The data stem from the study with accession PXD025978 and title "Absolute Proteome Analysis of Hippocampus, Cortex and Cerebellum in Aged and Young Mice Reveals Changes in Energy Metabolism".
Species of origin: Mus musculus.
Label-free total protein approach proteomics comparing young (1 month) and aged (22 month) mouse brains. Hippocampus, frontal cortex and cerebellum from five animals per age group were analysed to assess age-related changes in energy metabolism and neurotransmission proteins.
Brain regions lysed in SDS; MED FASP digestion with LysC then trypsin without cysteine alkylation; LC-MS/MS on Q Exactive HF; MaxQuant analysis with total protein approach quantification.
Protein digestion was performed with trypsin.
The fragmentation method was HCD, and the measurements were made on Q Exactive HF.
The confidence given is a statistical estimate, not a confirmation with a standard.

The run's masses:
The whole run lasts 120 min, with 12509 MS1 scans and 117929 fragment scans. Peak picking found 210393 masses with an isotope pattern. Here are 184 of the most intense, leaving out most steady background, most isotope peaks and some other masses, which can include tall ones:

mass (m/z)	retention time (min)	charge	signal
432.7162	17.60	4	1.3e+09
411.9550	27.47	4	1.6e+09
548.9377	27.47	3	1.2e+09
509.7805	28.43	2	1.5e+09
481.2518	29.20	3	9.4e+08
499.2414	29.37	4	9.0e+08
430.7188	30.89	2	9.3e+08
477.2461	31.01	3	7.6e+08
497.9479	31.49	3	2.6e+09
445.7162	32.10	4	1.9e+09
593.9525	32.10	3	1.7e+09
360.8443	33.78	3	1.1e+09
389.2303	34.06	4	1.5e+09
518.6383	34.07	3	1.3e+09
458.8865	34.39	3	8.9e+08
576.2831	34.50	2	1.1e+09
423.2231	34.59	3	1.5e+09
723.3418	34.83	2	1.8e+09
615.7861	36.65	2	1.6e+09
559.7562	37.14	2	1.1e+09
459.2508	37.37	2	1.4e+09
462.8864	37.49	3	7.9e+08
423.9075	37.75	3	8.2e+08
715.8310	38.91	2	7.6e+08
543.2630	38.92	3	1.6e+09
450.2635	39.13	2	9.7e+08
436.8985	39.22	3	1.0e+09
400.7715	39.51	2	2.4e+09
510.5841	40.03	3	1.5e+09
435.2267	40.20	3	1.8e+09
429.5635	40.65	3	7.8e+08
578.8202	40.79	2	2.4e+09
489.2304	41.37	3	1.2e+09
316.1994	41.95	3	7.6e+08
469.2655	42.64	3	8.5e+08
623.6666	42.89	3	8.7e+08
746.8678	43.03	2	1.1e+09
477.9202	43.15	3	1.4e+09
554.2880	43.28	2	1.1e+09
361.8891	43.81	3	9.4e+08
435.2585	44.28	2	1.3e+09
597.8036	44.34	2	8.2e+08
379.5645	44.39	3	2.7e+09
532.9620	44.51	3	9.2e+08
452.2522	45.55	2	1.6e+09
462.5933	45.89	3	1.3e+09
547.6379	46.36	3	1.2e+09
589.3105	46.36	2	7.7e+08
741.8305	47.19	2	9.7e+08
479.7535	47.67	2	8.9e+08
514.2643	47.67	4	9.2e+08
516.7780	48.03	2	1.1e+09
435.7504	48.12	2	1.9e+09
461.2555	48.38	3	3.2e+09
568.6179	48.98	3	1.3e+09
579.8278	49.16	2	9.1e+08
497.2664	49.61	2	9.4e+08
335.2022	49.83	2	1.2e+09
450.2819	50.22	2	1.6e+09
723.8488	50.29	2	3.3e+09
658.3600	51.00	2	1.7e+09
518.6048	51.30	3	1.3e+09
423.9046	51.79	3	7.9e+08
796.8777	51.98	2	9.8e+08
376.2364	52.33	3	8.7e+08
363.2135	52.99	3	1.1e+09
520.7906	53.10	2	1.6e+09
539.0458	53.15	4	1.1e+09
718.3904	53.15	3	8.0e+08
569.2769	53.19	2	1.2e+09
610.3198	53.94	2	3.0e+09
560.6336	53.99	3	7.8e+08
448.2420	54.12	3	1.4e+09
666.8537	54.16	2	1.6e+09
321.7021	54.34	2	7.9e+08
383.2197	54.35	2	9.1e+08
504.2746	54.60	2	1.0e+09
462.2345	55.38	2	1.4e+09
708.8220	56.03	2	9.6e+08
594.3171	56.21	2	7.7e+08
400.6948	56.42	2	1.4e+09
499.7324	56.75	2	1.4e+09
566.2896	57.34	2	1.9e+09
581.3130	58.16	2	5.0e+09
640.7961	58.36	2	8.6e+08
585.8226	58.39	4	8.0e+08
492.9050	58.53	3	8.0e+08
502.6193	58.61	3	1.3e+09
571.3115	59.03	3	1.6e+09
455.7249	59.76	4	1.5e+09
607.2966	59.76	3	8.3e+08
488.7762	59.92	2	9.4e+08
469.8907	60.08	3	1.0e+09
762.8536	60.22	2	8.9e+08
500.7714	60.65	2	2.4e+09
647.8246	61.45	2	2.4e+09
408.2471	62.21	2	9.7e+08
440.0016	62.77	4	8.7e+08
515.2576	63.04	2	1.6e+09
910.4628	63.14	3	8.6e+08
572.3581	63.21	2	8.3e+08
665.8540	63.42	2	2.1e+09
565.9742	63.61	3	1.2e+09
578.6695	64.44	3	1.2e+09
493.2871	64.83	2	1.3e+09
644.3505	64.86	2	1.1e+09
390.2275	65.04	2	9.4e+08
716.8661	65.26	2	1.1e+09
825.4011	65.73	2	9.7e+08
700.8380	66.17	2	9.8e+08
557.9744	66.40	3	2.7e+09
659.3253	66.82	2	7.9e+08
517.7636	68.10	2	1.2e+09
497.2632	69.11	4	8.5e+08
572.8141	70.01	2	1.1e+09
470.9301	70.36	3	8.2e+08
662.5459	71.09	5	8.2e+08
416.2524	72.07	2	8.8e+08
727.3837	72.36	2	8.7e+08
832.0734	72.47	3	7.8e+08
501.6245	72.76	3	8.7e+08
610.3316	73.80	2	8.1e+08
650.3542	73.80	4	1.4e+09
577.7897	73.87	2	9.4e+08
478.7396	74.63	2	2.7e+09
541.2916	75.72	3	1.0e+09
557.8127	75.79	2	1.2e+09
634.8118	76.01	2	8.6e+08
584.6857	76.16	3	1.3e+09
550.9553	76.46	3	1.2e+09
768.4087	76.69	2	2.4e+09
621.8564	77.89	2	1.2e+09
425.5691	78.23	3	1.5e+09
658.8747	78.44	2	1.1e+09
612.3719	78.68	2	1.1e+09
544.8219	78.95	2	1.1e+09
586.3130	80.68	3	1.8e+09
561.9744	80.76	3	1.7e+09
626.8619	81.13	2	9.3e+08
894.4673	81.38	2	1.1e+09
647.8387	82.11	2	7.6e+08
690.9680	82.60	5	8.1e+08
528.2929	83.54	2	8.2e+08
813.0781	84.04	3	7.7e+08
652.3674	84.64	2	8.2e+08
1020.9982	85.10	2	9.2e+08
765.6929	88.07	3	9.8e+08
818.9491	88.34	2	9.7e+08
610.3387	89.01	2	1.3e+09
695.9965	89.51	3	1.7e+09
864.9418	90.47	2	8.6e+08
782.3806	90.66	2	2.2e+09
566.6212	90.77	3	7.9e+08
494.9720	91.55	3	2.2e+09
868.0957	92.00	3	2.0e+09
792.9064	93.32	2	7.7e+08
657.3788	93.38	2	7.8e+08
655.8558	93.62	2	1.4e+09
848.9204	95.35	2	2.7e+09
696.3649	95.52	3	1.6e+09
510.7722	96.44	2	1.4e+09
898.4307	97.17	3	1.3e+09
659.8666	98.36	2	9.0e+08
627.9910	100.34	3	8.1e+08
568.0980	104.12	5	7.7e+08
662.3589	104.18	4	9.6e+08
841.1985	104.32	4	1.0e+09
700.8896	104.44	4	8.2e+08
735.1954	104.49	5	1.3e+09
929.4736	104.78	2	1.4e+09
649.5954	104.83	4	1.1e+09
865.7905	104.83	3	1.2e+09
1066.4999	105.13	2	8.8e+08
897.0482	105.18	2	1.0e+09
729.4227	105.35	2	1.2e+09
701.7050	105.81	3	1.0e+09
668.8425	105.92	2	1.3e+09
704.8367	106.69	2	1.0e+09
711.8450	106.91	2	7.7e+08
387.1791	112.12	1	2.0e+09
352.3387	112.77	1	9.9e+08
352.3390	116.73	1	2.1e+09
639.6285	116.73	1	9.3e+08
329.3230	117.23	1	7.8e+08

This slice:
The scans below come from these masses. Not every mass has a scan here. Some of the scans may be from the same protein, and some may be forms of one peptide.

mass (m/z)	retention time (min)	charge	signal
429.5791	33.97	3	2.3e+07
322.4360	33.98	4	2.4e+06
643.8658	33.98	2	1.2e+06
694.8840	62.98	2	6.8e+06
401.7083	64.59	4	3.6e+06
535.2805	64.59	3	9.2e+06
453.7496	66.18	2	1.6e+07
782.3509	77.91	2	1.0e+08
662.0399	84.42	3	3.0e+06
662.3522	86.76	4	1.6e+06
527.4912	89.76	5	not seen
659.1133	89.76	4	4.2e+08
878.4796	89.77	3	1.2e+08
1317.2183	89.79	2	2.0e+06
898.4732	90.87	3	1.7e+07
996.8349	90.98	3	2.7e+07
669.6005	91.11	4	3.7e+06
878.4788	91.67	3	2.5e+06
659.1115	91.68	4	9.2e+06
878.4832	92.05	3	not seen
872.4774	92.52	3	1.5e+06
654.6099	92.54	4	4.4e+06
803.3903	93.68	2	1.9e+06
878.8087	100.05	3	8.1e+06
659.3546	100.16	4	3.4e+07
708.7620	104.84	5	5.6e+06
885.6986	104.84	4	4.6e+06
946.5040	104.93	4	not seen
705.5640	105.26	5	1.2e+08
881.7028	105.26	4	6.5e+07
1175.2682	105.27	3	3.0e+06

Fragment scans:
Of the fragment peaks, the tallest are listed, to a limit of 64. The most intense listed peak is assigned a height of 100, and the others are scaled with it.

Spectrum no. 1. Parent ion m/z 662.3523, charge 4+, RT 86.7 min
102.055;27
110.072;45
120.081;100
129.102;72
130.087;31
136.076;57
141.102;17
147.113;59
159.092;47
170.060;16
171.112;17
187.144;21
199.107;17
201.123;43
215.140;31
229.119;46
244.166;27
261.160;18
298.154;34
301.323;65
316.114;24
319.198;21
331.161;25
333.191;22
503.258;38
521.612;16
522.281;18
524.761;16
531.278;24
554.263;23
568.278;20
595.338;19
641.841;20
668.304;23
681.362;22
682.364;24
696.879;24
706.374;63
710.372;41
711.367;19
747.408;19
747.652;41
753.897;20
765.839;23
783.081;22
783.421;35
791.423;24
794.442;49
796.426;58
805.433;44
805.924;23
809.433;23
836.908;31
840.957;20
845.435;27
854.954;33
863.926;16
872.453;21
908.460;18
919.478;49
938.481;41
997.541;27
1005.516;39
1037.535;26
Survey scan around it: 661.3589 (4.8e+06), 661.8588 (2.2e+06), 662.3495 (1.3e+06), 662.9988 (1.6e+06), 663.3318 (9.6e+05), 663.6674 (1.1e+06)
Peaks accounted for: y1 +K 147.11, y3 +TA 319.20, y5 +LY 595.34, y6 +D 710.37, y7 +V 809.43, y8 +E 938.48, y9 +V 1037.54, y14^3 521.61, y21^3 783.08, b8 997.54, b12^2 706.37, b14^2 +PT 805.43, b15^2 +V 854.95, b16^2 +E 919.48, y1-H2O 129.10, y1-NH3 130.09, y2-NH3 201.12, y7-H2O 791.42, b14-H2O^2 796.43, Imm-E 102.06, Imm-Y 136.08, Imm-W 159.09, y21^3 iso1 783.42
Best candidate: IWAREILDSRGNPTVEVDLYTAK
Est. probability: 0.99
Protein: Gamma-enolase (Eno2, P17183)

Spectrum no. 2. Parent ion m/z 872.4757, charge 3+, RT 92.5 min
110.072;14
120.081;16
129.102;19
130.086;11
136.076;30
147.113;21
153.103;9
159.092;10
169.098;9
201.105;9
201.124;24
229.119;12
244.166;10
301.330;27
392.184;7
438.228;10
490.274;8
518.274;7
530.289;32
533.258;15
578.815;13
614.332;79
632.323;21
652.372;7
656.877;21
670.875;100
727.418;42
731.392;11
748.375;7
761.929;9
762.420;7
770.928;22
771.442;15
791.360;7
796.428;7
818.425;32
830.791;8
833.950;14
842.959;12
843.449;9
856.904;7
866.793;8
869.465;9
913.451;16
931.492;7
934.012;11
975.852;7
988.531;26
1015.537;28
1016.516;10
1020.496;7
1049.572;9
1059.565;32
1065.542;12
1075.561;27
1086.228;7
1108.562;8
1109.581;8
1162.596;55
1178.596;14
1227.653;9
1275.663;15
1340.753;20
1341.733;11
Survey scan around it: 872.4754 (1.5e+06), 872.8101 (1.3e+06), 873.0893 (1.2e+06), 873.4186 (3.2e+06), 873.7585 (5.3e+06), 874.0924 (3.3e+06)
Peaks accounted for: y1 +K 147.11, y4 +EQE 533.26, y6 +VV 731.39, y7 +S 818.43, y10 +SGI 1075.56, y11 +S 1162.60, y12 +I 1275.66, y20^2 1049.57, b5 518.27, b6 +N 632.32, b8^2 +SR 438.23, b9 +I 988.53, b10 +A 1059.57, b10^2 530.29, b11^2 +P 578.82, b12 +A 1227.65, b12^2 614.33, b13 +L 1340.75, b13^2 670.88, b14^2 +I 727.42, b15^2 +S 770.93, b17^2 +SG 842.96, y1-H2O 129.10, y1-NH3 130.09, b2-H2O 153.10, b15-H2O^2 761.93, b15-NH3^2 762.42, b17-H2O^2 833.95, b19-H2O^2 934.01, a5 490.27, precursor-NH3^3 866.79, internal-AP 169.10, internal-IS 201.12, internal-VE 229.12, Imm-H 110.07
Best candidate: AVD[-18.0106]HINSRIAPALISSGISVVEQEK
Est. probability: 0.70
Protein: Gamma-enolase (Eno2, P17183), if the peptide is right

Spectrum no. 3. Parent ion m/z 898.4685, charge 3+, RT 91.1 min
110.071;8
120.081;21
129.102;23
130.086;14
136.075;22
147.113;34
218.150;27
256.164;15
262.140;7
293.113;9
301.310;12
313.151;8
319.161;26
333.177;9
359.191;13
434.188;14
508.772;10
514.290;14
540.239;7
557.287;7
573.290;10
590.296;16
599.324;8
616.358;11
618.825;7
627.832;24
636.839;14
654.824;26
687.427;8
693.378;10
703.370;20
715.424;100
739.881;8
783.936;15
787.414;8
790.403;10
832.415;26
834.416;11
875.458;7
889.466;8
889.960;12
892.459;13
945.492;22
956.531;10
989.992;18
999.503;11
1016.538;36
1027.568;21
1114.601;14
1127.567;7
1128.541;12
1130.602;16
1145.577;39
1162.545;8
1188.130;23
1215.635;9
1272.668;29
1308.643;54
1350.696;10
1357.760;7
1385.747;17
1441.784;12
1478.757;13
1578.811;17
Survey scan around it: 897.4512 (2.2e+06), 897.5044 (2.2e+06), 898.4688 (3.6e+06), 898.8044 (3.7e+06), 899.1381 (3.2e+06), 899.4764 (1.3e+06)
Peaks accounted for: y1 +K 147.11, y2 +D 262.14, y3 +G 319.16, y4 +D 434.19, y5 +R 590.30, y6 +L 703.37, y7 +E 832.42, y8 +L 945.49, y9 +A 1016.54, y9^2 508.77, y10 +E 1145.58, y10^2 573.29, y11 +Y 1308.64, y11^2 654.82, y13 +GI 1478.76, y13^2 739.88, y14^2 +T 790.40, y19^2 989.99, b6 616.36, b7 +V 715.42, b10 +PSG 956.53, b11 +A 1027.57, b11^2 514.29, b12 +S 1114.60, b13 +T 1215.64, b14 +G 1272.67, b14^2 636.84, b15 +I 1385.75, b15^2 693.38, b22^2 1130.60, b23^2 +D 1188.13, y1-H2O 129.10, y1-NH3 130.09, y9-NH3 999.50, y10-H2O 1127.57, y10-NH3 1128.54, b6-NH3 599.32, b14-H2O^2 627.83, a7 687.43, a15 1357.76, precursor-H2O^3 892.46, internal-YE 293.11, internal-PSGA 313.15, internal-STGI 359.19, Imm-F 120.08, Imm-Y 136.08
Best candidate: GLFRAAVPSGASTGIYEALELRDGDK
Est. probability: 0.99
Protein: Gamma-enolase (Eno2, P17183)

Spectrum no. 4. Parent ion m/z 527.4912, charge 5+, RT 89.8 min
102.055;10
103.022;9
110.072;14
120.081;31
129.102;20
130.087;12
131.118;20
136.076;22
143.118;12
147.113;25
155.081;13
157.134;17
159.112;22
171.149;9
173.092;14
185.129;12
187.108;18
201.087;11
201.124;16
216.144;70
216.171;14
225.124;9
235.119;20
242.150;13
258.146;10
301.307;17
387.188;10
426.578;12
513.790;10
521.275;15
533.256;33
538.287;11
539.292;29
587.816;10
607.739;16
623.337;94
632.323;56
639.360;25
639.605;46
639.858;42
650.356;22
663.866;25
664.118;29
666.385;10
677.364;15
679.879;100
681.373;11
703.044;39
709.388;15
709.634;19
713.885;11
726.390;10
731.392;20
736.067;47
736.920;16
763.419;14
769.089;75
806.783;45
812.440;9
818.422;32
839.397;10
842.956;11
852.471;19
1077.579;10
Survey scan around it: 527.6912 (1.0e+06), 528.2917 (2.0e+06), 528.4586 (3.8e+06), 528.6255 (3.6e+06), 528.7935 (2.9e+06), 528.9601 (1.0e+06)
Peaks accounted for: y1 +K 147.11, y4 +EQE 533.26, y5 +V 632.32, y6 +V 731.39, y7 +S 818.42, y10^2 +SGI 538.29, b10 1077.58, b10^2 539.29, b11^2 +P 587.82, b12^2 +A 623.34, b13^2 +L 679.88, y1-H2O 129.10, y1-NH3 130.09, y3-NH3 387.19, b17-H2O^2 842.96, a2 143.12, a3 258.15, Imm-E 102.06, Imm-H 110.07
Best candidate: AVDHINSRIAPALISSGISVVEQEK
Est. probability: 0.90
Protein: Gamma-enolase (Eno2, P17183)

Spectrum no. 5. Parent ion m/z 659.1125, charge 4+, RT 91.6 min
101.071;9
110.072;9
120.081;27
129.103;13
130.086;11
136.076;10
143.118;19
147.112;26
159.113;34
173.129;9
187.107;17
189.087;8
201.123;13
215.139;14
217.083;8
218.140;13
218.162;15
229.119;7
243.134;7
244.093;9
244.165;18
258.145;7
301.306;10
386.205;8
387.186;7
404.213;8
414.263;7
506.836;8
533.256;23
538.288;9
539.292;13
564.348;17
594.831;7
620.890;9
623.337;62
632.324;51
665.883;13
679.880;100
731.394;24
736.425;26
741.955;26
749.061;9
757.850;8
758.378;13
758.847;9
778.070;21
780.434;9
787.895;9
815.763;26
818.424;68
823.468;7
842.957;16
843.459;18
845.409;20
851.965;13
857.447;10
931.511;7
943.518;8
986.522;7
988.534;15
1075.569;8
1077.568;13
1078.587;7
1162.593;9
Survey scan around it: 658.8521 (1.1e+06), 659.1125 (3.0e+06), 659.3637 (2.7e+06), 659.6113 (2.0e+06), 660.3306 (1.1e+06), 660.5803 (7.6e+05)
The same neutral mass as scan 4, at another charge, but 2 min later. Recurring here: that scan's b12^2, b13^2, y1, y4, y5, y6, y7 and y10^2.
Peaks accounted for: y1 +K 147.11, y3 +QE 404.21, y4 +E 533.26, y5 +V 632.32, y6 +V 731.39, y7 +S 818.42, y8 +I 931.51, y9 +G 988.53, y10 +S 1075.57, y10^2 538.29, y11 +S 1162.59, b10 1077.57, b10^2 539.29, b12^2 +PA 623.34, b13^2 +L 679.88, b14^2 +I 736.43, b17^2 +SSG 851.97, y1-H2O 129.10, y1-NH3 130.09, y3-H2O 386.21, y3-NH3 387.19, b17-H2O^2 842.96, b17-NH3^2 843.46, b19-NH3^2 943.52, a2 143.12, a3 258.15, internal-SV-CO 159.11, internal-IS-CO 173.13, internal-SV 187.11, internal-IS 201.12, internal-VE 229.12, Imm-Q 101.07, Imm-H 110.07
Best candidate: AVDHINSRIAPALISSGISVVEQEK
Est. probability: 0.99
Protein: Gamma-enolase (Eno2, P17183)

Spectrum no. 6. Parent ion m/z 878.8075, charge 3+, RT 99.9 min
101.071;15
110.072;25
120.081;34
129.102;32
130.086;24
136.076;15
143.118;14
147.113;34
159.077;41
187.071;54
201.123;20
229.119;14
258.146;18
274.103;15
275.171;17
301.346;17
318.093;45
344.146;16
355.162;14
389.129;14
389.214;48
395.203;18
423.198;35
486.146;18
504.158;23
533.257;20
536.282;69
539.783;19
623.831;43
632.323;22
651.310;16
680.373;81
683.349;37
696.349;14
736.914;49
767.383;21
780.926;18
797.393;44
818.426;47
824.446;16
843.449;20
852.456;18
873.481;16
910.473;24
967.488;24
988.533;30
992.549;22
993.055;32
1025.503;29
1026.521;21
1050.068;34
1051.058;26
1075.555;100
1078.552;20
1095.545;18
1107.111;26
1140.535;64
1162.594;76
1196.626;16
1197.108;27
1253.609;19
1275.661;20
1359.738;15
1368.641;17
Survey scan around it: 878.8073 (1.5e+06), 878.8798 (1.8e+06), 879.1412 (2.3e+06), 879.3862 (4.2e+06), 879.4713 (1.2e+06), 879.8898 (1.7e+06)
Relative to scan 5, the neutral mass is about 0.98 Da heavier. The peaks in common include scan 5's y1, y4, y5, y7, y9, y10 and y11. Moved by the same mass, divided by the ion's charge: scan 5's b10^2 to 539.78, b12^2 to 623.83, b13^2 to 680.37, b14^2 to 736.91, b17^2 to 852.46.
Peaks accounted for: y1 +K 147.11, y4 +EQE 533.26, y5 +V 632.32, y7 +SV 818.43, y9 +GI 988.53, y10 +S 1075.56, y11 +S 1162.59, y19^2 992.55, y20^2 +N[+0.9840] 1050.07, b4 423.20, b5 +I 536.28, b6 +N[+0.9840] 651.31, b10^2 539.78, b12^2 +PA 623.83, b13 +L 1359.74, b13^2 680.37, b14^2 +I 736.91, b17^2 +SSG 852.46, y1-H2O 129.10, y1-NH3 130.09, b17-H2O^2 843.45, a2 143.12, a3 258.15, a4 395.20, internal-IS 201.12, internal-IN[+0.9840] 229.12, Imm-Q 101.07, Imm-H 110.07, y19^2 iso1 993.06
Best candidate: AVDHIN[+0.9840]SRIAPALISSGISVVEQEK
Est. probability: 0.98
Protein: Gamma-enolase (Eno2, P17183)

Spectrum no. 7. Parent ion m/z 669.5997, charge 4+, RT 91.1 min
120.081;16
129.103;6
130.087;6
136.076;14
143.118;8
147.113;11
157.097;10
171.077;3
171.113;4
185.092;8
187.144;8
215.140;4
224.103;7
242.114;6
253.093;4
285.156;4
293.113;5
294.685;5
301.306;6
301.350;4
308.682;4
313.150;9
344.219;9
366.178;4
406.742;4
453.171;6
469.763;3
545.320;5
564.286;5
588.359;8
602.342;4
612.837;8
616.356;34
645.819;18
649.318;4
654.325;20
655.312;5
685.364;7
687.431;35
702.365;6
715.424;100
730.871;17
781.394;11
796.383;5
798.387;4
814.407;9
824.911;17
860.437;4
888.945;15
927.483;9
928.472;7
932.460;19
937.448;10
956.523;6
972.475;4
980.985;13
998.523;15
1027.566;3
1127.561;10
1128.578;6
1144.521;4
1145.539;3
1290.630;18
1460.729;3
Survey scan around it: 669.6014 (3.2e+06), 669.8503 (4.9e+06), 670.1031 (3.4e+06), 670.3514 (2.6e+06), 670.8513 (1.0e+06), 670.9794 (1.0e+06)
Peaks accounted for: y1 +K 147.11, y6 685.36, y7 +E 814.41, y8 +L 927.48, y9 +A 998.52, y10 +E 1127.56, y10^2 564.29, y11 +Y 1290.63, y11^2 645.82, y12^2 +I 702.37, y13 +G 1460.73, y13^2 730.87, y14^2 +T 781.39, y15^2 +S 824.91, y16^2 +A 860.44, y17^2 +G 888.95, y18^2 +S 932.46, y19^2 +P 980.99, y19^3 654.33, b2 +GL 171.11, b5 +FRA 545.32, b6 +A 616.36, b6^2 308.68, b7 +V 715.42, b8^2 +P 406.74, b10 +SG 956.52, b11 +A 1027.57, y1-H2O 129.10, y1-NH3 130.09, y7-H2O 796.38, y19-NH3^2 972.48, b10-H2O^2 469.76, a2 143.12, a6 588.36, a7 687.43, internal-PS-CO 157.10, internal-PS 185.09, internal-PSG-H2O 224.10, internal-PSG 242.11, internal-YE 293.11, internal-PSGA 313.15, Imm-F 120.08, Imm-Y 136.08
Best candidate: GLFRAAVPSGASTGIYEALELRD[-18.0106]GDK
Est. probability: 0.45
Competing matches: GLFRAAVPSGASTGIYEALELRDGD[-18.0106]K 0.40
The doubt is over which residue is modified.
Protein: Gamma-enolase (Eno2, P17183)

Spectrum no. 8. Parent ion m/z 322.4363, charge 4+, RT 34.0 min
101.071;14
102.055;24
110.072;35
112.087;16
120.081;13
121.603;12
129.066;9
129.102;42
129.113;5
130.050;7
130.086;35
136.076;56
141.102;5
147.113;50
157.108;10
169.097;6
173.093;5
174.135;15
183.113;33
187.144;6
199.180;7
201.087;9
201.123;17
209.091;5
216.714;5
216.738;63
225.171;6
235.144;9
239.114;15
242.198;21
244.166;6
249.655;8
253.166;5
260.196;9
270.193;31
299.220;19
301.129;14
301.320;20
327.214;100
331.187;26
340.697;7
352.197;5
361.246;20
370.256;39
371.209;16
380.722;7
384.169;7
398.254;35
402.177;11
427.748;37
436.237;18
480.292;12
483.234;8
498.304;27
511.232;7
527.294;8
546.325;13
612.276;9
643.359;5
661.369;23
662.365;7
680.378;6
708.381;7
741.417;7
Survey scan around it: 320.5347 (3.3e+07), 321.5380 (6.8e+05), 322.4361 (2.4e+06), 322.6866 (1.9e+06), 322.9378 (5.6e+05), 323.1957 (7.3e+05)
Peaks accounted for: y1 +K 147.11, y2 +L 260.20, y3 +T 361.25, y4 +H 498.30, y4^2 249.66, y5 +Y 661.37, y5^2 331.19, y6^2 +V 380.72, b2 +RL 270.19, b3 +G 327.21, b4 +A 398.25, b5 +E 527.29, y1-H2O 129.10, y1-NH3 130.09, y4-H2O 480.29, y5-H2O 643.36, y7-H2O^2 436.24, b2-NH3 253.17, a1 129.11, a2 242.20, a3 299.22, a4 370.26, internal-GA-CO 101.07, internal-GA 129.07, internal-AE-CO 173.09, internal-AE 201.09, internal-HT 239.11, internal-YH 301.13, internal-HTL 352.20, internal-YHT-H2O 384.17, internal-YHT 402.18, Imm-E 102.06, Imm-H 110.07, Imm-R-NH3 112.09, Imm-Y 136.08
Best candidate: RLGAEVYHTLK
Est. probability: 0.99
Protein: Gamma-enolase (Eno2, P17183)

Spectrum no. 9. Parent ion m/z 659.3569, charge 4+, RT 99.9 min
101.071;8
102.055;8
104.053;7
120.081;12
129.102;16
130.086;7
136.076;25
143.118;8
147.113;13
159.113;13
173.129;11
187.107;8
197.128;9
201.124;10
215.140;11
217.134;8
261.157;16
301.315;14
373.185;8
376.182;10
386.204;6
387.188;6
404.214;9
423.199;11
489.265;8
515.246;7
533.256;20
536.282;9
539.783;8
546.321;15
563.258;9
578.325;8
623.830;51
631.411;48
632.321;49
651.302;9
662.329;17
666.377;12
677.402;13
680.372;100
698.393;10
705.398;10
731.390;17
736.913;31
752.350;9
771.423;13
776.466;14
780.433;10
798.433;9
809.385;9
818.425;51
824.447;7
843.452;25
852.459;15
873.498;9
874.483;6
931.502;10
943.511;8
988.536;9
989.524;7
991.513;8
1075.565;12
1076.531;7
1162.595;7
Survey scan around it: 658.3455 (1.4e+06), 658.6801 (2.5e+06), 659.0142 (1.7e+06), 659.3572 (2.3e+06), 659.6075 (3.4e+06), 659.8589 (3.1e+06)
The same neutral mass as scan 6, at another charge and at about the same time. Shared peaks include scan 6's b17^2, y1, y4, y5, y7, y9, y10 and y11.
Peaks accounted for: y1 +K 147.11, y3 +QE 404.21, y4 +E 533.26, y5 +V 632.32, y6 +V 731.39, y7 +S 818.43, y8 +I 931.50, y9 +G 988.54, y10 +S 1075.57, y11 +S 1162.60, b4 423.20, b5 +I 536.28, b6 +N[+0.9840] 651.30, b10^2 539.78, b12^2 +PA 623.83, b13^2 +L 680.37, b14^2 +I 736.91, b15^2 +S 780.43, b17^2 +SG 852.46, y1-H2O 129.10, y1-NH3 130.09, y3-H2O 386.20, y3-NH3 387.19, y4-H2O 515.25, b9-H2O 989.52, b15-H2O^2 771.42, b17-H2O^2 843.45, b19-H2O^2 943.51, a2 143.12, internal-SV-CO 159.11, internal-IS-CO 173.13, internal-SV 187.11, internal-IS 201.12, Imm-Q 101.07, Imm-E 102.06
Best candidate: AVDHIN[+0.9840]SRIAPALISSGISVVEQEK
Est. probability: 0.95
Protein: Gamma-enolase (Eno2, P17183)

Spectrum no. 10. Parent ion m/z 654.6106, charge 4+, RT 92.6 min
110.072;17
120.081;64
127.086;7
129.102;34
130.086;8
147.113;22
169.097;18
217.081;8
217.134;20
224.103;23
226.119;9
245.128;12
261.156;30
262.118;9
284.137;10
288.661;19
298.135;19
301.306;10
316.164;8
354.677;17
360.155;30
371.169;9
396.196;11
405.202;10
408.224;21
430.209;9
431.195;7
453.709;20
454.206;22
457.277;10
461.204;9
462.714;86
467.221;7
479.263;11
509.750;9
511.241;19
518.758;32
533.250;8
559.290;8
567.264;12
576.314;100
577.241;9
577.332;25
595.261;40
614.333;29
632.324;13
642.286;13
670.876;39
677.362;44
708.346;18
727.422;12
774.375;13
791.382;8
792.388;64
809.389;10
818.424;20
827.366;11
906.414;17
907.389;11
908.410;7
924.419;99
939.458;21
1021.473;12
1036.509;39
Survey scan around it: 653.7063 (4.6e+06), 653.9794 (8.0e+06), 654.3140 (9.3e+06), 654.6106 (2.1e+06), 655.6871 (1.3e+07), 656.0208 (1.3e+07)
Peaks accounted for: y1 +K 147.11, y4 +EQE 533.25, y7 +SVV 818.42, b6 632.32, b12^2 614.33, b13^2 +L 670.88, b14^2 +I 727.42, y1-H2O 129.10, y1-NH3 130.09, Imm-H 110.07
Best candidate: AVD[-18.0106]HINSRIAPALISSGISVVEQEK
Est. probability: 0.25
Competing matches: AVDHINS[-18.0106]RIAPALISSGISVVEQEK 0.10
The doubt is over which residue is modified.
Protein: Gamma-enolase (Eno2, P17183), if the peptide is right

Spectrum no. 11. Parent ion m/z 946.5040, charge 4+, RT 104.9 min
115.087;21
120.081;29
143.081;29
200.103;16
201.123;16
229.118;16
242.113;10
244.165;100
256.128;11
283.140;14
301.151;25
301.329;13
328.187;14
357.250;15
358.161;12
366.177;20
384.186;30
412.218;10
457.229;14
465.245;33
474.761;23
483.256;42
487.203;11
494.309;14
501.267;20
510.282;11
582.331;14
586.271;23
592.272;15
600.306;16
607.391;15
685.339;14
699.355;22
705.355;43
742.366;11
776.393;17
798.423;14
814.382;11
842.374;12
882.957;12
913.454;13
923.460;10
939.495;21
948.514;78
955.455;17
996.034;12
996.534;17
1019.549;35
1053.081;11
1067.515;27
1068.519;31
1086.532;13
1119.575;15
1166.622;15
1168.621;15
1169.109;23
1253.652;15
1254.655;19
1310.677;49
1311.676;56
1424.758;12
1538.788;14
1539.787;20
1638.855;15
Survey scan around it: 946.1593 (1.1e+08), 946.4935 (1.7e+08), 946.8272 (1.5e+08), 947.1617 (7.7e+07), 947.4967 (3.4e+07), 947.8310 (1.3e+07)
Peaks accounted for: no assignments
Best candidate: none found

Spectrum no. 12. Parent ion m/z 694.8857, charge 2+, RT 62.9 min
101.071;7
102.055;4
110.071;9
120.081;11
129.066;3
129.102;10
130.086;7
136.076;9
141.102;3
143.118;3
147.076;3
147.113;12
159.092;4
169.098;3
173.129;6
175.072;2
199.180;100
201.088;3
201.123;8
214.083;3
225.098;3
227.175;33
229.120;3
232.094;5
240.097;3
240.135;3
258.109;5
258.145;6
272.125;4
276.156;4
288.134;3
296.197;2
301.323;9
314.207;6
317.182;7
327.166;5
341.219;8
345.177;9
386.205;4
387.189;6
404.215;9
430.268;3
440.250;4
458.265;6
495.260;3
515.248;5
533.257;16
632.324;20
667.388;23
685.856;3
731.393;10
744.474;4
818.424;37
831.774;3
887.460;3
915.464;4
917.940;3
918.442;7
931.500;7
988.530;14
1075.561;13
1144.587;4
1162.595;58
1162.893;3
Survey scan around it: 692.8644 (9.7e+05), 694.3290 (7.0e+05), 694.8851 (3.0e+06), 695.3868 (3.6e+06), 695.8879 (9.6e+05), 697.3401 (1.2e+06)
Against scan 4, this peptide measures about 1244.66 Da lighter. Shared peaks include that scan's y1, y4, y5, y6 and y7.
Peaks accounted for: y1 +K 147.11, y2 +E 276.16, y3 +Q 404.22, y4 +E 533.26, y5 +V 632.32, y6 +V 731.39, y7 +S 818.42, y8 +I 931.50, y9 +G 988.53, y10 +S 1075.56, y11 +S 1162.60, b2 +LI 227.18, b3 +S 314.21, b5 +SG 458.27, y1-H2O 129.10, y1-NH3 130.09, y2-H2O 258.15, y3-H2O 386.21, y3-NH3 387.19, y4-H2O 515.25, y11-H2O 1144.59, b3-H2O 296.20, b5-H2O 440.25, a2 199.18, a5 430.27, internal-SS-CO 147.08, internal-IS-CO 173.13, internal-SS 175.07, internal-IS 201.12, internal-SSG-H2O 214.08, internal-VE 229.12, internal-SSG 232.09, internal-EQ-H2O 240.10, internal-EQ 258.11, internal-ISSG 345.18, Imm-Q 101.07, Imm-E 102.06
Best candidate: LISSGISVVEQEK
Est. probability: 0.99
Protein: Gamma-enolase (Eno2, P17183)

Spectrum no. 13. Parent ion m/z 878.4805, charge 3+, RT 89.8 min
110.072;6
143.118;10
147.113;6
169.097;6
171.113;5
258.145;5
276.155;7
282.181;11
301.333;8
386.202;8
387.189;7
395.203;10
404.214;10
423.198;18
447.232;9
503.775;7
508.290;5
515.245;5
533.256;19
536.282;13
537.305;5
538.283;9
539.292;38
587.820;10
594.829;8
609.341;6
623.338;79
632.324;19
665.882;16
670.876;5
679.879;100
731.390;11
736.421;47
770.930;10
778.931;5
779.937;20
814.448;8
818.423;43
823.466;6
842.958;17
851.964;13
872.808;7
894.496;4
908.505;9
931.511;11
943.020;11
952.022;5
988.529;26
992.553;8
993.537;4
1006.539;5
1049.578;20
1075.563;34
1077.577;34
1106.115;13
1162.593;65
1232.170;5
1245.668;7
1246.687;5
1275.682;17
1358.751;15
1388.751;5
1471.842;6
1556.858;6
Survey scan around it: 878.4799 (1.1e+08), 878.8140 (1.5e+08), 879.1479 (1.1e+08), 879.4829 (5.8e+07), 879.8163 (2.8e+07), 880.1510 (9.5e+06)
The same neutral mass as scan 4, at another charge and at about the same time. The peaks in common include that scan's b12^2, b13^2, y1, y4, y5, y6, y7 and y10^2.
Peaks accounted for: y1 +K 147.11, y2 +E 276.16, y3 +Q 404.21, y4 +E 533.26, y5 +V 632.32, y6 +V 731.39, y7 +S 818.42, y8 +I 931.51, y9 +G 988.53, y10 +S 1075.56, y10^2 538.28, y11 +S 1162.59, y12 +I 1275.68, y13 +L 1388.75, y15 +PA 1556.86, y15^2 778.93, y16^2 +A 814.45, y19^2 +SRI 992.55, y20^2 +N 1049.58, y21^2 +I 1106.12, y23^2 +DH 1232.17, b2 +AV 171.11, b4 +DH 423.20, b5 +I 536.28, b8^2 +NSR 447.23, b9 +I 1006.54, b9^2 503.78, b10 +A 1077.58, b10^2 539.29, b11^2 +P 587.82, b12 +A 1245.67, b12^2 623.34, b13 +L 1358.75, b13^2 679.88, b14 +I 1471.84, b14^2 736.42, b15^2 +S 779.94, b17^2 +SG 851.96, b18^2 +I 908.51, b19^2 +S 952.02, y3-H2O 386.20, y3-NH3 387.19, y4-H2O 515.25, b13-H2O^2 670.88, b15-H2O^2 770.93, b17-H2O^2 842.96, b19-H2O^2 943.02, a2 143.12, a3 258.15, a4 395.20, a5 508.29, precursor-NH3^3 872.81, internal-AP 169.10, internal-IAP 282.18, Imm-H 110.07
Best candidate: AVDHINSRIAPALISSGISVVEQEK
Est. probability: 0.99
Protein: Gamma-enolase (Eno2, P17183)

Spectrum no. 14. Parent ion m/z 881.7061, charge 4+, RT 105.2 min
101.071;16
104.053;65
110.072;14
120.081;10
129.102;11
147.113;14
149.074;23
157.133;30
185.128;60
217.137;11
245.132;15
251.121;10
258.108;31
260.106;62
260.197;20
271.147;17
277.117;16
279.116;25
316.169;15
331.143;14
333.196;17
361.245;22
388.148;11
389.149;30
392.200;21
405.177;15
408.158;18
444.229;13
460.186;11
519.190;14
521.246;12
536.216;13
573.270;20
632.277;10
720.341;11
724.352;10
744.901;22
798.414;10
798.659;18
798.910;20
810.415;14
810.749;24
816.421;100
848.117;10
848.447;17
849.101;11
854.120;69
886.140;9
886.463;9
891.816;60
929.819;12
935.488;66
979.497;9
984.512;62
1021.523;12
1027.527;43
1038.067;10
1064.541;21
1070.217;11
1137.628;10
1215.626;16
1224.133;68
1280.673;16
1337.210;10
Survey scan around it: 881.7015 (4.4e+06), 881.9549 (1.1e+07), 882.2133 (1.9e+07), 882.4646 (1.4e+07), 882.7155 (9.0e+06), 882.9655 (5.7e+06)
Compared with scan 8, the neutral mass is about 2237.08 Da heavier. Recurring here: scan 8's y1, y2 and y3.
Peaks accounted for: y1 +K 147.11, y2 +L 260.20, y3 +T 361.25, y13^2 744.90, y22^2 1224.13, y22^3 816.42, y23^2 +L 1280.67, y23^3 854.12, y24^2 +I 1337.21, y24^3 891.82, y25^3 +M 935.49, y26^3 +F 984.51, y27^3 +E 1027.53, y28^3 +Q 1070.22, b2 +LA 185.13, b3 +M 316.17, b4 +Q 444.23, b5 +E 573.27, b6 +F 720.34, y1-H2O 129.10, y22-NH3^2 1215.63, a2 157.13, internal-MI-CO 217.14, internal-MI 245.13, internal-FM-CO 251.12, internal-QE 258.11, internal-MQ 260.11, internal-EF 277.12, internal-FM 279.12, internal-AMQ 331.14, internal-MQE 389.15, internal-FMI 392.20, internal-QEF 405.18, internal-EFM 408.16, internal-AMQE 460.19, internal-EFMI 521.25, internal-MQEF 536.22, Imm-Q 101.07, Imm-M 104.05, Imm-H 110.07, Imm-F 120.08
Best candidate: LAMQEFMILPVGAESFRDAMRLGAEVYHTLK
Est. probability: 0.90
Protein: Gamma-enolase (Eno2, P17183)

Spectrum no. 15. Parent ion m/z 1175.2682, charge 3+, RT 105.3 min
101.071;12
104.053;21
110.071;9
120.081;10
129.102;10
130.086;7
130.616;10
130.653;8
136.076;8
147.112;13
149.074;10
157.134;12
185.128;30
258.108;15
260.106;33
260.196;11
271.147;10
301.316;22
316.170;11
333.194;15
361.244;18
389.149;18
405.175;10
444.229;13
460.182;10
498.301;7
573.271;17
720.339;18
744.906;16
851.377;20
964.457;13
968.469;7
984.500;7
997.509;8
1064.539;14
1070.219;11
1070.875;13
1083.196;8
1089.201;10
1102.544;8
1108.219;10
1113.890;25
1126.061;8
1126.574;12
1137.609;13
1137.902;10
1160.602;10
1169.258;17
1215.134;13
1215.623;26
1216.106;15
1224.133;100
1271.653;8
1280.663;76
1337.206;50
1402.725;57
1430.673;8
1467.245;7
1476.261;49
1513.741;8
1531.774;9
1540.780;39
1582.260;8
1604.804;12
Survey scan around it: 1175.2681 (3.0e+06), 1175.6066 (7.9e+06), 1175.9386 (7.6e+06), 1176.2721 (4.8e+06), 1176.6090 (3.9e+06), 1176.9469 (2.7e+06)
The same neutral mass as scan 14, in a different charge state and at about the same time. Recurring here: scan 14's b6, y1, y2, y3, y13^2, y22^2, y23^2 and y24^2.
Peaks accounted for: y1 +K 147.11, y2 +L 260.20, y3 +T 361.24, y4 +H 498.30, y13^2 744.91, y17^2 997.51, y20^2 +GAE 1126.06, y22^2 +PV 1224.13, y23^2 +L 1280.66, y24^2 +I 1337.21, y25^2 +M 1402.73, y26^2 +F 1476.26, y27^2 +E 1540.78, y28^2 +Q 1604.80, y29^3 +M 1113.89, b2 +LA 185.13, b3 +M 316.17, b4 +Q 444.23, b5 +E 573.27, b6 +F 720.34, b7 +M 851.38, b8 +I 964.46, b27^2 1513.74, b28^2 +H 1582.26, y1-H2O 129.10, y1-NH3 130.09, y22-H2O^2 1215.13, y22-NH3^2 1215.62, y23-H2O^2 1271.65, y26-H2O^2 1467.25, y27-H2O^2 1531.77, a2 157.13, precursor-H2O^3 1169.26, internal-QE 258.11, internal-MQ 260.11, internal-MQE 389.15, internal-QEF 405.18, internal-AMQE 460.18, Imm-Q 101.07, Imm-M 104.05, Imm-H 110.07, Imm-F 120.08, Imm-Y 136.08
Best candidate: LAMQEFMILPVGAESFRDAMRLGAEVYHTLK
Est. probability: 0.99
Protein: Gamma-enolase (Eno2, P17183)

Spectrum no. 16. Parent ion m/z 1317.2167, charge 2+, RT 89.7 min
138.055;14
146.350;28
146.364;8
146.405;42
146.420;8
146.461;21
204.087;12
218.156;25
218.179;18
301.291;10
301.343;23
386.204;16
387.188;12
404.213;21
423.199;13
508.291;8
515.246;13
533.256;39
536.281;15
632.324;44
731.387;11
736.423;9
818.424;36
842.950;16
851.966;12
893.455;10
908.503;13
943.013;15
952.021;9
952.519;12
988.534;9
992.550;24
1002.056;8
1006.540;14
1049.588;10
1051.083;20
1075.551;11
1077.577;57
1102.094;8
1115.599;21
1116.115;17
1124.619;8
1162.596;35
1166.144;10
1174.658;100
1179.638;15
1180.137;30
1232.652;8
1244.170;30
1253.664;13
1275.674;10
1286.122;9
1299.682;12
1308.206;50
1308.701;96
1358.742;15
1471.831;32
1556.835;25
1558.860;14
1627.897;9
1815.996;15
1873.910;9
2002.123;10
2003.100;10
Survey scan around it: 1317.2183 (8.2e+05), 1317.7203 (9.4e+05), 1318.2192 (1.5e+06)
The same neutral mass as scan 4, in a different charge state and at about the same time. Recurring here: that scan's b10, y4, y5, y6 and y7.
Peaks accounted for: y3 +QEK 404.21, y4 +E 533.26, y5 +V 632.32, y6 +V 731.39, y7 +S 818.42, y9 +GI 988.53, y10 +S 1075.55, y11 +S 1162.60, y12 +I 1275.67, y15 +PAL 1556.84, y16 +A 1627.90, y19^2 +SRI 992.55, y20^2 +N 1049.59, y22^2 +HI 1174.66, b4 423.20, b5 +I 536.28, b8 +NSR 893.46, b9 +I 1006.54, b10 +A 1077.58, b13 +PAL 1358.74, b14 +I 1471.83, b14^2 736.42, b15 +S 1558.86, b17^2 +SG 851.97, b18 +I 1816.00, b18^2 908.50, b19^2 +S 952.02, b20 +V 2002.12, b21^2 +V 1051.08, b22^2 +E 1115.60, b23^2 +Q 1179.64, b24^2 +E 1244.17, y3-H2O 386.20, y3-NH3 387.19, y4-H2O 515.25, y22-NH3^2 1166.14, b17-H2O^2 842.95, b19-H2O^2 943.01, precursor-H2O^2 1308.21, precursor-NH3^2 1308.70, b19^2 iso1 952.52, b23^2 iso1 1180.14
Best candidate: AVDHINSRIAPALISSGISVVEQEK
Est. probability: 0.99
Protein: Gamma-enolase (Eno2, P17183)

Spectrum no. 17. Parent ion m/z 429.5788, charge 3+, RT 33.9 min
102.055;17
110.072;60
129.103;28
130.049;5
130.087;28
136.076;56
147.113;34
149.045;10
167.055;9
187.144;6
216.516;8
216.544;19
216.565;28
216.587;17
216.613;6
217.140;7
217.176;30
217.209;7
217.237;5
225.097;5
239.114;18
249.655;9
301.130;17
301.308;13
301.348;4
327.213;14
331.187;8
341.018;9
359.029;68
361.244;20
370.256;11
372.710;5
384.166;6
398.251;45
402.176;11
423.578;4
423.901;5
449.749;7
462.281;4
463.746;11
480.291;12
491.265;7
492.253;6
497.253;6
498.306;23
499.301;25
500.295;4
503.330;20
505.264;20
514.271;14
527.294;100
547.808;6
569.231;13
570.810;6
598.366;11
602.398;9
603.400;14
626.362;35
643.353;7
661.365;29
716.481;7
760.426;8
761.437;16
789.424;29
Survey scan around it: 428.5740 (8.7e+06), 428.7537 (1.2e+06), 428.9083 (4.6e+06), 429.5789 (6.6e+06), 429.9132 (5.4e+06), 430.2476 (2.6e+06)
Same neutral mass as scan 8, in a different charge state and at about the same time. Recurring here: scan 8's b4, b5, y1, y3, y4, y4^2, y5 and y5^2.
Peaks accounted for: y1 +K 147.11, y3 +TL 361.24, y4 +H 498.31, y4^2 249.66, y5 +Y 661.37, y5^2 331.19, y6 +V 760.43, b3 +RLG 327.21, b4 +A 398.25, b5 +E 527.29, b6 +V 626.36, b7 +Y 789.42, b8^2 +H 463.75, b9^2 +T 514.27, b10^2 +L 570.81, y1-H2O 129.10, y1-NH3 130.09, y4-H2O 480.29, y5-H2O 643.35, b9-H2O^2 505.26, a4 370.26, a5 499.30, a6 598.37, precursor-H2O^3 423.58, precursor-NH3^3 423.90, internal-HT 239.11, internal-YH 301.13, internal-YHT-H2O 384.17, internal-YHT 402.18, Imm-E 102.06, Imm-H 110.07, Imm-Y 136.08
Best candidate: RLGAEVYHTLK
Est. probability: 0.99
Protein: Gamma-enolase (Eno2, P17183)

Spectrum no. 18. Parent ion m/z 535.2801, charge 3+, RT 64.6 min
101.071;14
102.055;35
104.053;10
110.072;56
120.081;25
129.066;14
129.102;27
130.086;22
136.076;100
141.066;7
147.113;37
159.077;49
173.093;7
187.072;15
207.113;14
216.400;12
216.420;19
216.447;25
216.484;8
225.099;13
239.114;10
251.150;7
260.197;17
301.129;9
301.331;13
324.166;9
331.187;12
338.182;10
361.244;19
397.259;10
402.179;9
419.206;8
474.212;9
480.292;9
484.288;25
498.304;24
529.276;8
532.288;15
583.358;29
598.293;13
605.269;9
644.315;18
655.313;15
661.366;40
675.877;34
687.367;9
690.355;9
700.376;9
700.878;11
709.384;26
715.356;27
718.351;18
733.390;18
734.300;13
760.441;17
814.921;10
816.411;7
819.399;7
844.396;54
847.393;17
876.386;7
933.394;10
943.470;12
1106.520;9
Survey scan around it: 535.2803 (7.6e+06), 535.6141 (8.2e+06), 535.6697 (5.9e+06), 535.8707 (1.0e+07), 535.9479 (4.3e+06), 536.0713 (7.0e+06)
Relative to scan 8, the neutral mass is about 317.10 Da heavier. Recurring here: that scan's y1, y2, y3, y4, y5 and y5^2. Shifted by that mass: that scan's b3 to 644.32 (b6 here), b4 to 715.36 (b7 here), b5 to 844.40 (b8 here).
Peaks accounted for: y1 +K 147.11, y2 +L 260.20, y3 +T 361.24, y4 +H 498.30, y5 +Y 661.37, y5^2 331.19, y6 +V 760.44, y12^2 709.38, b2 +DA 187.07, b4 +MR 474.21, b6 +LG 644.32, b7 +A 715.36, b8 +E 844.40, b9 +V 943.47, b10 +Y 1106.52, y1-H2O 129.10, y1-NH3 130.09, y4-H2O 480.29, y12-H2O^2 700.38, y12-NH3^2 700.88, a2 159.08, precursor-H2O^3 529.28, internal-GA-CO 101.07, internal-GA 129.07, internal-HT 239.11, internal-YH 301.13, internal-YHT 402.18, Imm-E 102.06, Imm-M 104.05, Imm-H 110.07, Imm-Y 136.08
Best candidate: DAMRLGAEVYHTLK
Est. probability: 0.99
Protein: Gamma-enolase (Eno2, P17183)

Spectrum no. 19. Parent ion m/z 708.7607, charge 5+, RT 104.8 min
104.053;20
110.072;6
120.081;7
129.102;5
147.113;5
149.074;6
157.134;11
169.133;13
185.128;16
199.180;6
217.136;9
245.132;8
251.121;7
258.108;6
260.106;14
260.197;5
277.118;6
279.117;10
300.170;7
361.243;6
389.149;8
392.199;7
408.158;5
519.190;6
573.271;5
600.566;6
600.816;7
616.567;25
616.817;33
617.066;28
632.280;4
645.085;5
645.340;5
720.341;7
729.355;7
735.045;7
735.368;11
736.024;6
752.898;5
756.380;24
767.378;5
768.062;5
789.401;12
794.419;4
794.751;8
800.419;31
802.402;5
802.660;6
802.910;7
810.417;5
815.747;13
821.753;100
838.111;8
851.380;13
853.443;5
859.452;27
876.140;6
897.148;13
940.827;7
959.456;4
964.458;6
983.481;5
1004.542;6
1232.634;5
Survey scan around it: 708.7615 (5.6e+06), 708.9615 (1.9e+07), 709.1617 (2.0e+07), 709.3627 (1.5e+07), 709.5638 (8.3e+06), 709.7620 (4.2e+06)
Compared with scan 14, this peptide measures about 15.97 Da heavier. Recurring here: that scan's b2, b5, b6, y1, y2 and y3. Shifted by that mass, divided by the ion's charge: scan 14's y13^2 to 752.90, y22^3 to 821.75, y23^3 to 859.45, y24^3 to 897.15, y25^3 to 940.83.
Peaks accounted for: y1 +K 147.11, y2 +L 260.20, y3 +T 361.24, y13^2 752.90, y14^2 +D 810.42, y20^3 756.38, y21^3 +V 789.40, y22^3 +P 821.75, y23^3 +L 859.45, y24^3 +I 897.15, y25^3 +M 940.83, b2 +LA 185.13, b5 +MQE 573.27, b6 +F 720.34, b7 +M 851.38, b8 +I 964.46, y1-H2O 129.10, a2 157.13, internal-MI-CO 217.14, internal-MI 245.13, internal-FM-CO 251.12, internal-QE 258.11, internal-MQ 260.11, internal-EF 277.12, internal-FM 279.12, internal-MQE 389.15, internal-FMI 392.20, internal-EFM 408.16, Imm-M 104.05, Imm-H 110.07, Imm-F 120.08
Best candidate: LAMQEFMILPVGAESFRDAM[+15.9949]RLGAEVYHTLK
Est. probability: 0.90
Protein: Gamma-enolase (Eno2, P17183)

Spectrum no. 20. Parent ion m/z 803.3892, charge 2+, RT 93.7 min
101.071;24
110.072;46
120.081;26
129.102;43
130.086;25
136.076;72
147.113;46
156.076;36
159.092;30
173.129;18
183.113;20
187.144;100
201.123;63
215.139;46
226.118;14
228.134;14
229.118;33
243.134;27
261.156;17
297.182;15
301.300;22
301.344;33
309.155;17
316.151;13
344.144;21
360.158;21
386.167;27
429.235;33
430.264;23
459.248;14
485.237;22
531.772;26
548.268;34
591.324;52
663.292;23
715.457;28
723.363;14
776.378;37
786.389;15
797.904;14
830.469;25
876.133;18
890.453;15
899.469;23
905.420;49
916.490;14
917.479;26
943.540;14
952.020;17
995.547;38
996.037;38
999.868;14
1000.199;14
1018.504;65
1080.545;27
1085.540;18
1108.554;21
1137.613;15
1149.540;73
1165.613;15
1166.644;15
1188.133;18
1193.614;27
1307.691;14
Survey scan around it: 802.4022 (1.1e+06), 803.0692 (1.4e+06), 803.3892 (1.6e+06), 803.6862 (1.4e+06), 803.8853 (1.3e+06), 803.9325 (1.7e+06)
Peaks accounted for: y1 +K 147.11, y2 +N 261.16, y5 +GTE 548.27, y6 +D 663.29, y7 +L 776.38, y8 +E 905.42, y9 +L 1018.50, y10 +M 1149.54, b2 +LD 229.12, b3 +N[+0.9840] 344.14, y1-H2O 129.10, y1-NH3 130.09, a2 201.12, a3 316.15, internal-N[+0.9840]LM 360.16
Best candidate: LDN[+0.9840]LMLELDGTENK
Est. probability: 0.99
Protein: Gamma-enolase (Eno2, P17183)

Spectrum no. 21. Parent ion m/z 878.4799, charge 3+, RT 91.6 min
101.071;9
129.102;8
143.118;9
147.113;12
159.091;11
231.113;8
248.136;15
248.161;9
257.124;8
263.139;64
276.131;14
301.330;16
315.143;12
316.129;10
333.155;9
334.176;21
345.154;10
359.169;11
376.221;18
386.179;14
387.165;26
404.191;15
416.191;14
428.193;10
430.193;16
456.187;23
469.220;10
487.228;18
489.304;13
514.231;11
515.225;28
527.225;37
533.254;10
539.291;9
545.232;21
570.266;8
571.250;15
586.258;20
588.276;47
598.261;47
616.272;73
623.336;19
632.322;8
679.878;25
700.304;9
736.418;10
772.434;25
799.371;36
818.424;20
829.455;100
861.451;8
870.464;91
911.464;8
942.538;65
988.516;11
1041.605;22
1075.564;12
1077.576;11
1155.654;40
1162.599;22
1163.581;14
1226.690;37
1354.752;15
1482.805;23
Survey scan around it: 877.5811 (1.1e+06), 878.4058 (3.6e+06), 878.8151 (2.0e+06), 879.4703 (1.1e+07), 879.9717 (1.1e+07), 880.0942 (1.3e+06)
The same neutral mass as scan 16, at another charge, but 2 min later. The peaks in common include that scan's b10, b14^2, y4, y5, y7, y10 and y11.
Peaks accounted for: y1 +K 147.11, y4 +EQE 533.25, y5 +V 632.32, y7 +SV 818.42, y10 +SGI 1075.56, y11 +S 1162.60, b10 1077.58, b10^2 539.29, b12^2 +PA 623.34, b13^2 +L 679.88, b14^2 +I 736.42, y1-H2O 129.10, a2 143.12, Imm-Q 101.07
Best candidate: AVDHINSRIAPALISSGISVVEQEK
Est. probability: 0.90
Protein: Gamma-enolase (Eno2, P17183)
Probably co-isolated: QFGAQANVIGPWIQTK, charge 2, m/z 879.47; its peaks: y2 248.16, b2 276.13, b3 333.16, y3 376.22, b4 404.19, y4 489.30, y6 772.43, y7 829.46, y8 942.54, y9 1041.61, y10 1155.65, y11 1226.69, y14 1482.81

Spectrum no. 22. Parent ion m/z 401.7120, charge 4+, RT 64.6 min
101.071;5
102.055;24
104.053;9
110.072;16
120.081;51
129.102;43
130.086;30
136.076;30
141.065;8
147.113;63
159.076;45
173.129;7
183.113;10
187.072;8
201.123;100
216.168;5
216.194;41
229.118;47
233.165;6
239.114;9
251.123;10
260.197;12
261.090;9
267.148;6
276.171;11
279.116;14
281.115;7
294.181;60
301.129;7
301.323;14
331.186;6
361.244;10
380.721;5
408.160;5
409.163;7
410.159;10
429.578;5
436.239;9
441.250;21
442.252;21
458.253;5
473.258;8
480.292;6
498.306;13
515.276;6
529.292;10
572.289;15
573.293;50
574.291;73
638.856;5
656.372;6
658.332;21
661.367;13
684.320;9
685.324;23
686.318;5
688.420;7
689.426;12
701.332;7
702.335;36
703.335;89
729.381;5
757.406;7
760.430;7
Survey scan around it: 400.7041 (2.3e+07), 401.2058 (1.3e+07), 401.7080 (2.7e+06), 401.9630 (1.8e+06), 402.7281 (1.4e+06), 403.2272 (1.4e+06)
Same neutral mass as scan 18, in a different charge state and at about the same time. The peaks in common include scan 18's b2, y1, y2, y3, y4, y5, y5^2 and y6.
Peaks accounted for: y1 +K 147.11, y2 +L 260.20, y3 +T 361.24, y4 +H 498.31, y5 +Y 661.37, y5^2 331.19, y6 +V 760.43, y6^2 380.72, y11^3 429.58, y12^3 +M 473.26, b2 +DA 187.07, y1-H2O 129.10, y1-NH3 130.09, y4-H2O 480.29, y7-H2O^2 436.24, a2 159.08, internal-MRLG 458.25, Imm-E 102.06, Imm-M 104.05, Imm-H 110.07, Imm-Y 136.08
Best candidate: DAMRLGAEVYHTLK
Est. probability: 0.99
Protein: Gamma-enolase (Eno2, P17183)

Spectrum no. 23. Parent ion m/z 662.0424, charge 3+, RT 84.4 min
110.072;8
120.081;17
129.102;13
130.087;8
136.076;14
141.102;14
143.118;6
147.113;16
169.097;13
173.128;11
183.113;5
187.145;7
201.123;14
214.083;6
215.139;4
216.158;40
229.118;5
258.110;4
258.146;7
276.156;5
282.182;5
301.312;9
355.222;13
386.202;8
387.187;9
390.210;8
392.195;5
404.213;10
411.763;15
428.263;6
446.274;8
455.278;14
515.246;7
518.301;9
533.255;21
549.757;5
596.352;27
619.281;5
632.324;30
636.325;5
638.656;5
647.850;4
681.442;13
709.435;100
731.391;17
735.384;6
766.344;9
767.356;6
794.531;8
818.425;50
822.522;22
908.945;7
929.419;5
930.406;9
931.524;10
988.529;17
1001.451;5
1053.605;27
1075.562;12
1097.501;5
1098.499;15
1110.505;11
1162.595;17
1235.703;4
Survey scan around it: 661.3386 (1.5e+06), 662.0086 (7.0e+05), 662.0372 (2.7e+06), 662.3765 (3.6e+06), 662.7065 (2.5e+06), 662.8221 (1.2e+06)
Relative to scan 12, the neutral mass is about 595.35 Da heavier. The peaks in common include scan 12's y3, y4, y5, y6, y7, y9, y10 and y11. Shifted by that mass: scan 12's b2 to 822.52 (b8 here), b5 to 1053.61 (b11 here).
Peaks accounted for: y1 +K 147.11, y2 +E 276.16, y3 +Q 404.21, y4 +E 533.26, y5 +V 632.32, y6 +V 731.39, y7 +S 818.43, y9 +GI 988.53, y10 +S 1075.56, y11 +S 1162.60, b4 428.26, b6 +PA 596.35, b7 +L 709.44, b7^2 355.22, b8 +I 822.52, b8^2 411.76, b9^2 +S 455.28, b11 +SG 1053.61, y1-H2O 129.10, y1-NH3 130.09, y2-H2O 258.15, y3-H2O 386.20, y3-NH3 387.19, y4-H2O 515.25, b9-H2O^2 446.27, b11-H2O^2 518.30, b13-H2O 1235.70, a7 681.44, internal-AP-CO 141.10, internal-AP 169.10, internal-IS-CO 173.13, internal-IS-H2O 183.11, internal-IS 201.12, internal-VE 229.12, internal-EQ 258.11, internal-IAP 282.18
Best candidate: SRIAPALISSGISVVEQEK
Est. probability: 0.99
Protein: Gamma-enolase (Eno2, P17183)

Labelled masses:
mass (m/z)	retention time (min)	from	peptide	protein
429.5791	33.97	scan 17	RLGAEVYHTLK	Eno2
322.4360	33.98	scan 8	RLGAEVYHTLK	Eno2
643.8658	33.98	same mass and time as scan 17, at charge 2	RLGAEVYHTLK	Eno2
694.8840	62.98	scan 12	LISSGISVVEQEK	Eno2
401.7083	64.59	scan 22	DAMRLGAEVYHTLK	Eno2
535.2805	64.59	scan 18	DAMRLGAEVYHTLK	Eno2
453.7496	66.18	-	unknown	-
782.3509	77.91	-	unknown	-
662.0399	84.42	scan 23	SRIAPALISSGISVVEQEK	Eno2
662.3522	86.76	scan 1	IWAREILDSRGNPTVEVDLYTAK	Eno2
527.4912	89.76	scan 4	AVDHINSRIAPALISSGISVVEQEK	Eno2
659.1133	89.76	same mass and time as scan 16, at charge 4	AVDHINSRIAPALISSGISVVEQEK	Eno2
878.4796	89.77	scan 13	AVDHINSRIAPALISSGISVVEQEK	Eno2
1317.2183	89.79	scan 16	AVDHINSRIAPALISSGISVVEQEK	Eno2
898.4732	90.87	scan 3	GLFRAAVPSGASTGIYEALELRDGDK	Eno2
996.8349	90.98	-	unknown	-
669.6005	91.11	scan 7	GLFRAAVPSGASTGIYEALELRD[-18.0106]GDK (site uncertain)	Eno2
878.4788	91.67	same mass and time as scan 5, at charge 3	AVDHINSRIAPALISSGISVVEQEK	Eno2
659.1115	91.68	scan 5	AVDHINSRIAPALISSGISVVEQEK	Eno2
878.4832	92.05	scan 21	AVDHINSRIAPALISSGISVVEQEK	Eno2
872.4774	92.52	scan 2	AVD[-18.0106]HINSRIAPALISSGISVVEQEK (uncertain)	Eno2, if the peptide is right
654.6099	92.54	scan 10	AVD[-18.0106]HINSRIAPALISSGISVVEQEK (only a guess)	Eno2, if the peptide is right
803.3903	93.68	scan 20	LDN[+0.9840]LMLELDGTENK	Eno2
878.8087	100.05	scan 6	AVDHIN[+0.9840]SRIAPALISSGISVVEQEK	Eno2
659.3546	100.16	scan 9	AVDHIN[+0.9840]SRIAPALISSGISVVEQEK	Eno2
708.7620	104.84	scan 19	LAMQEFMILPVGAESFRDAM[+15.9949]RLGAEVYHTLK	Eno2
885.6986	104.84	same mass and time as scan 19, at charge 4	LAMQEFMILPVGAESFRDAM[+15.9949]RLGAEVYHTLK	Eno2
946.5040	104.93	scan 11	unknown	-
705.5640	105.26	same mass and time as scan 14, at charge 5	LAMQEFMILPVGAESFRDAMRLGAEVYHTLK	Eno2
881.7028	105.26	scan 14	LAMQEFMILPVGAESFRDAMRLGAEVYHTLK	Eno2
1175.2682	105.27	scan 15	LAMQEFMILPVGAESFRDAMRLGAEVYHTLK	Eno2

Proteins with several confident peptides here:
- Scans 1, 3, 4, 5, 6, 7, 8, 9, 12, 13, 14, 15, 16, 17, 18, 19, 20, 21, 22 and 23: 9 peptides of Gamma-enolase (Eno2, P17183). These scans cover residues 6-54, 65-103 and 163-193 of its 434 residues. Scans 2 and 10 may belong here too.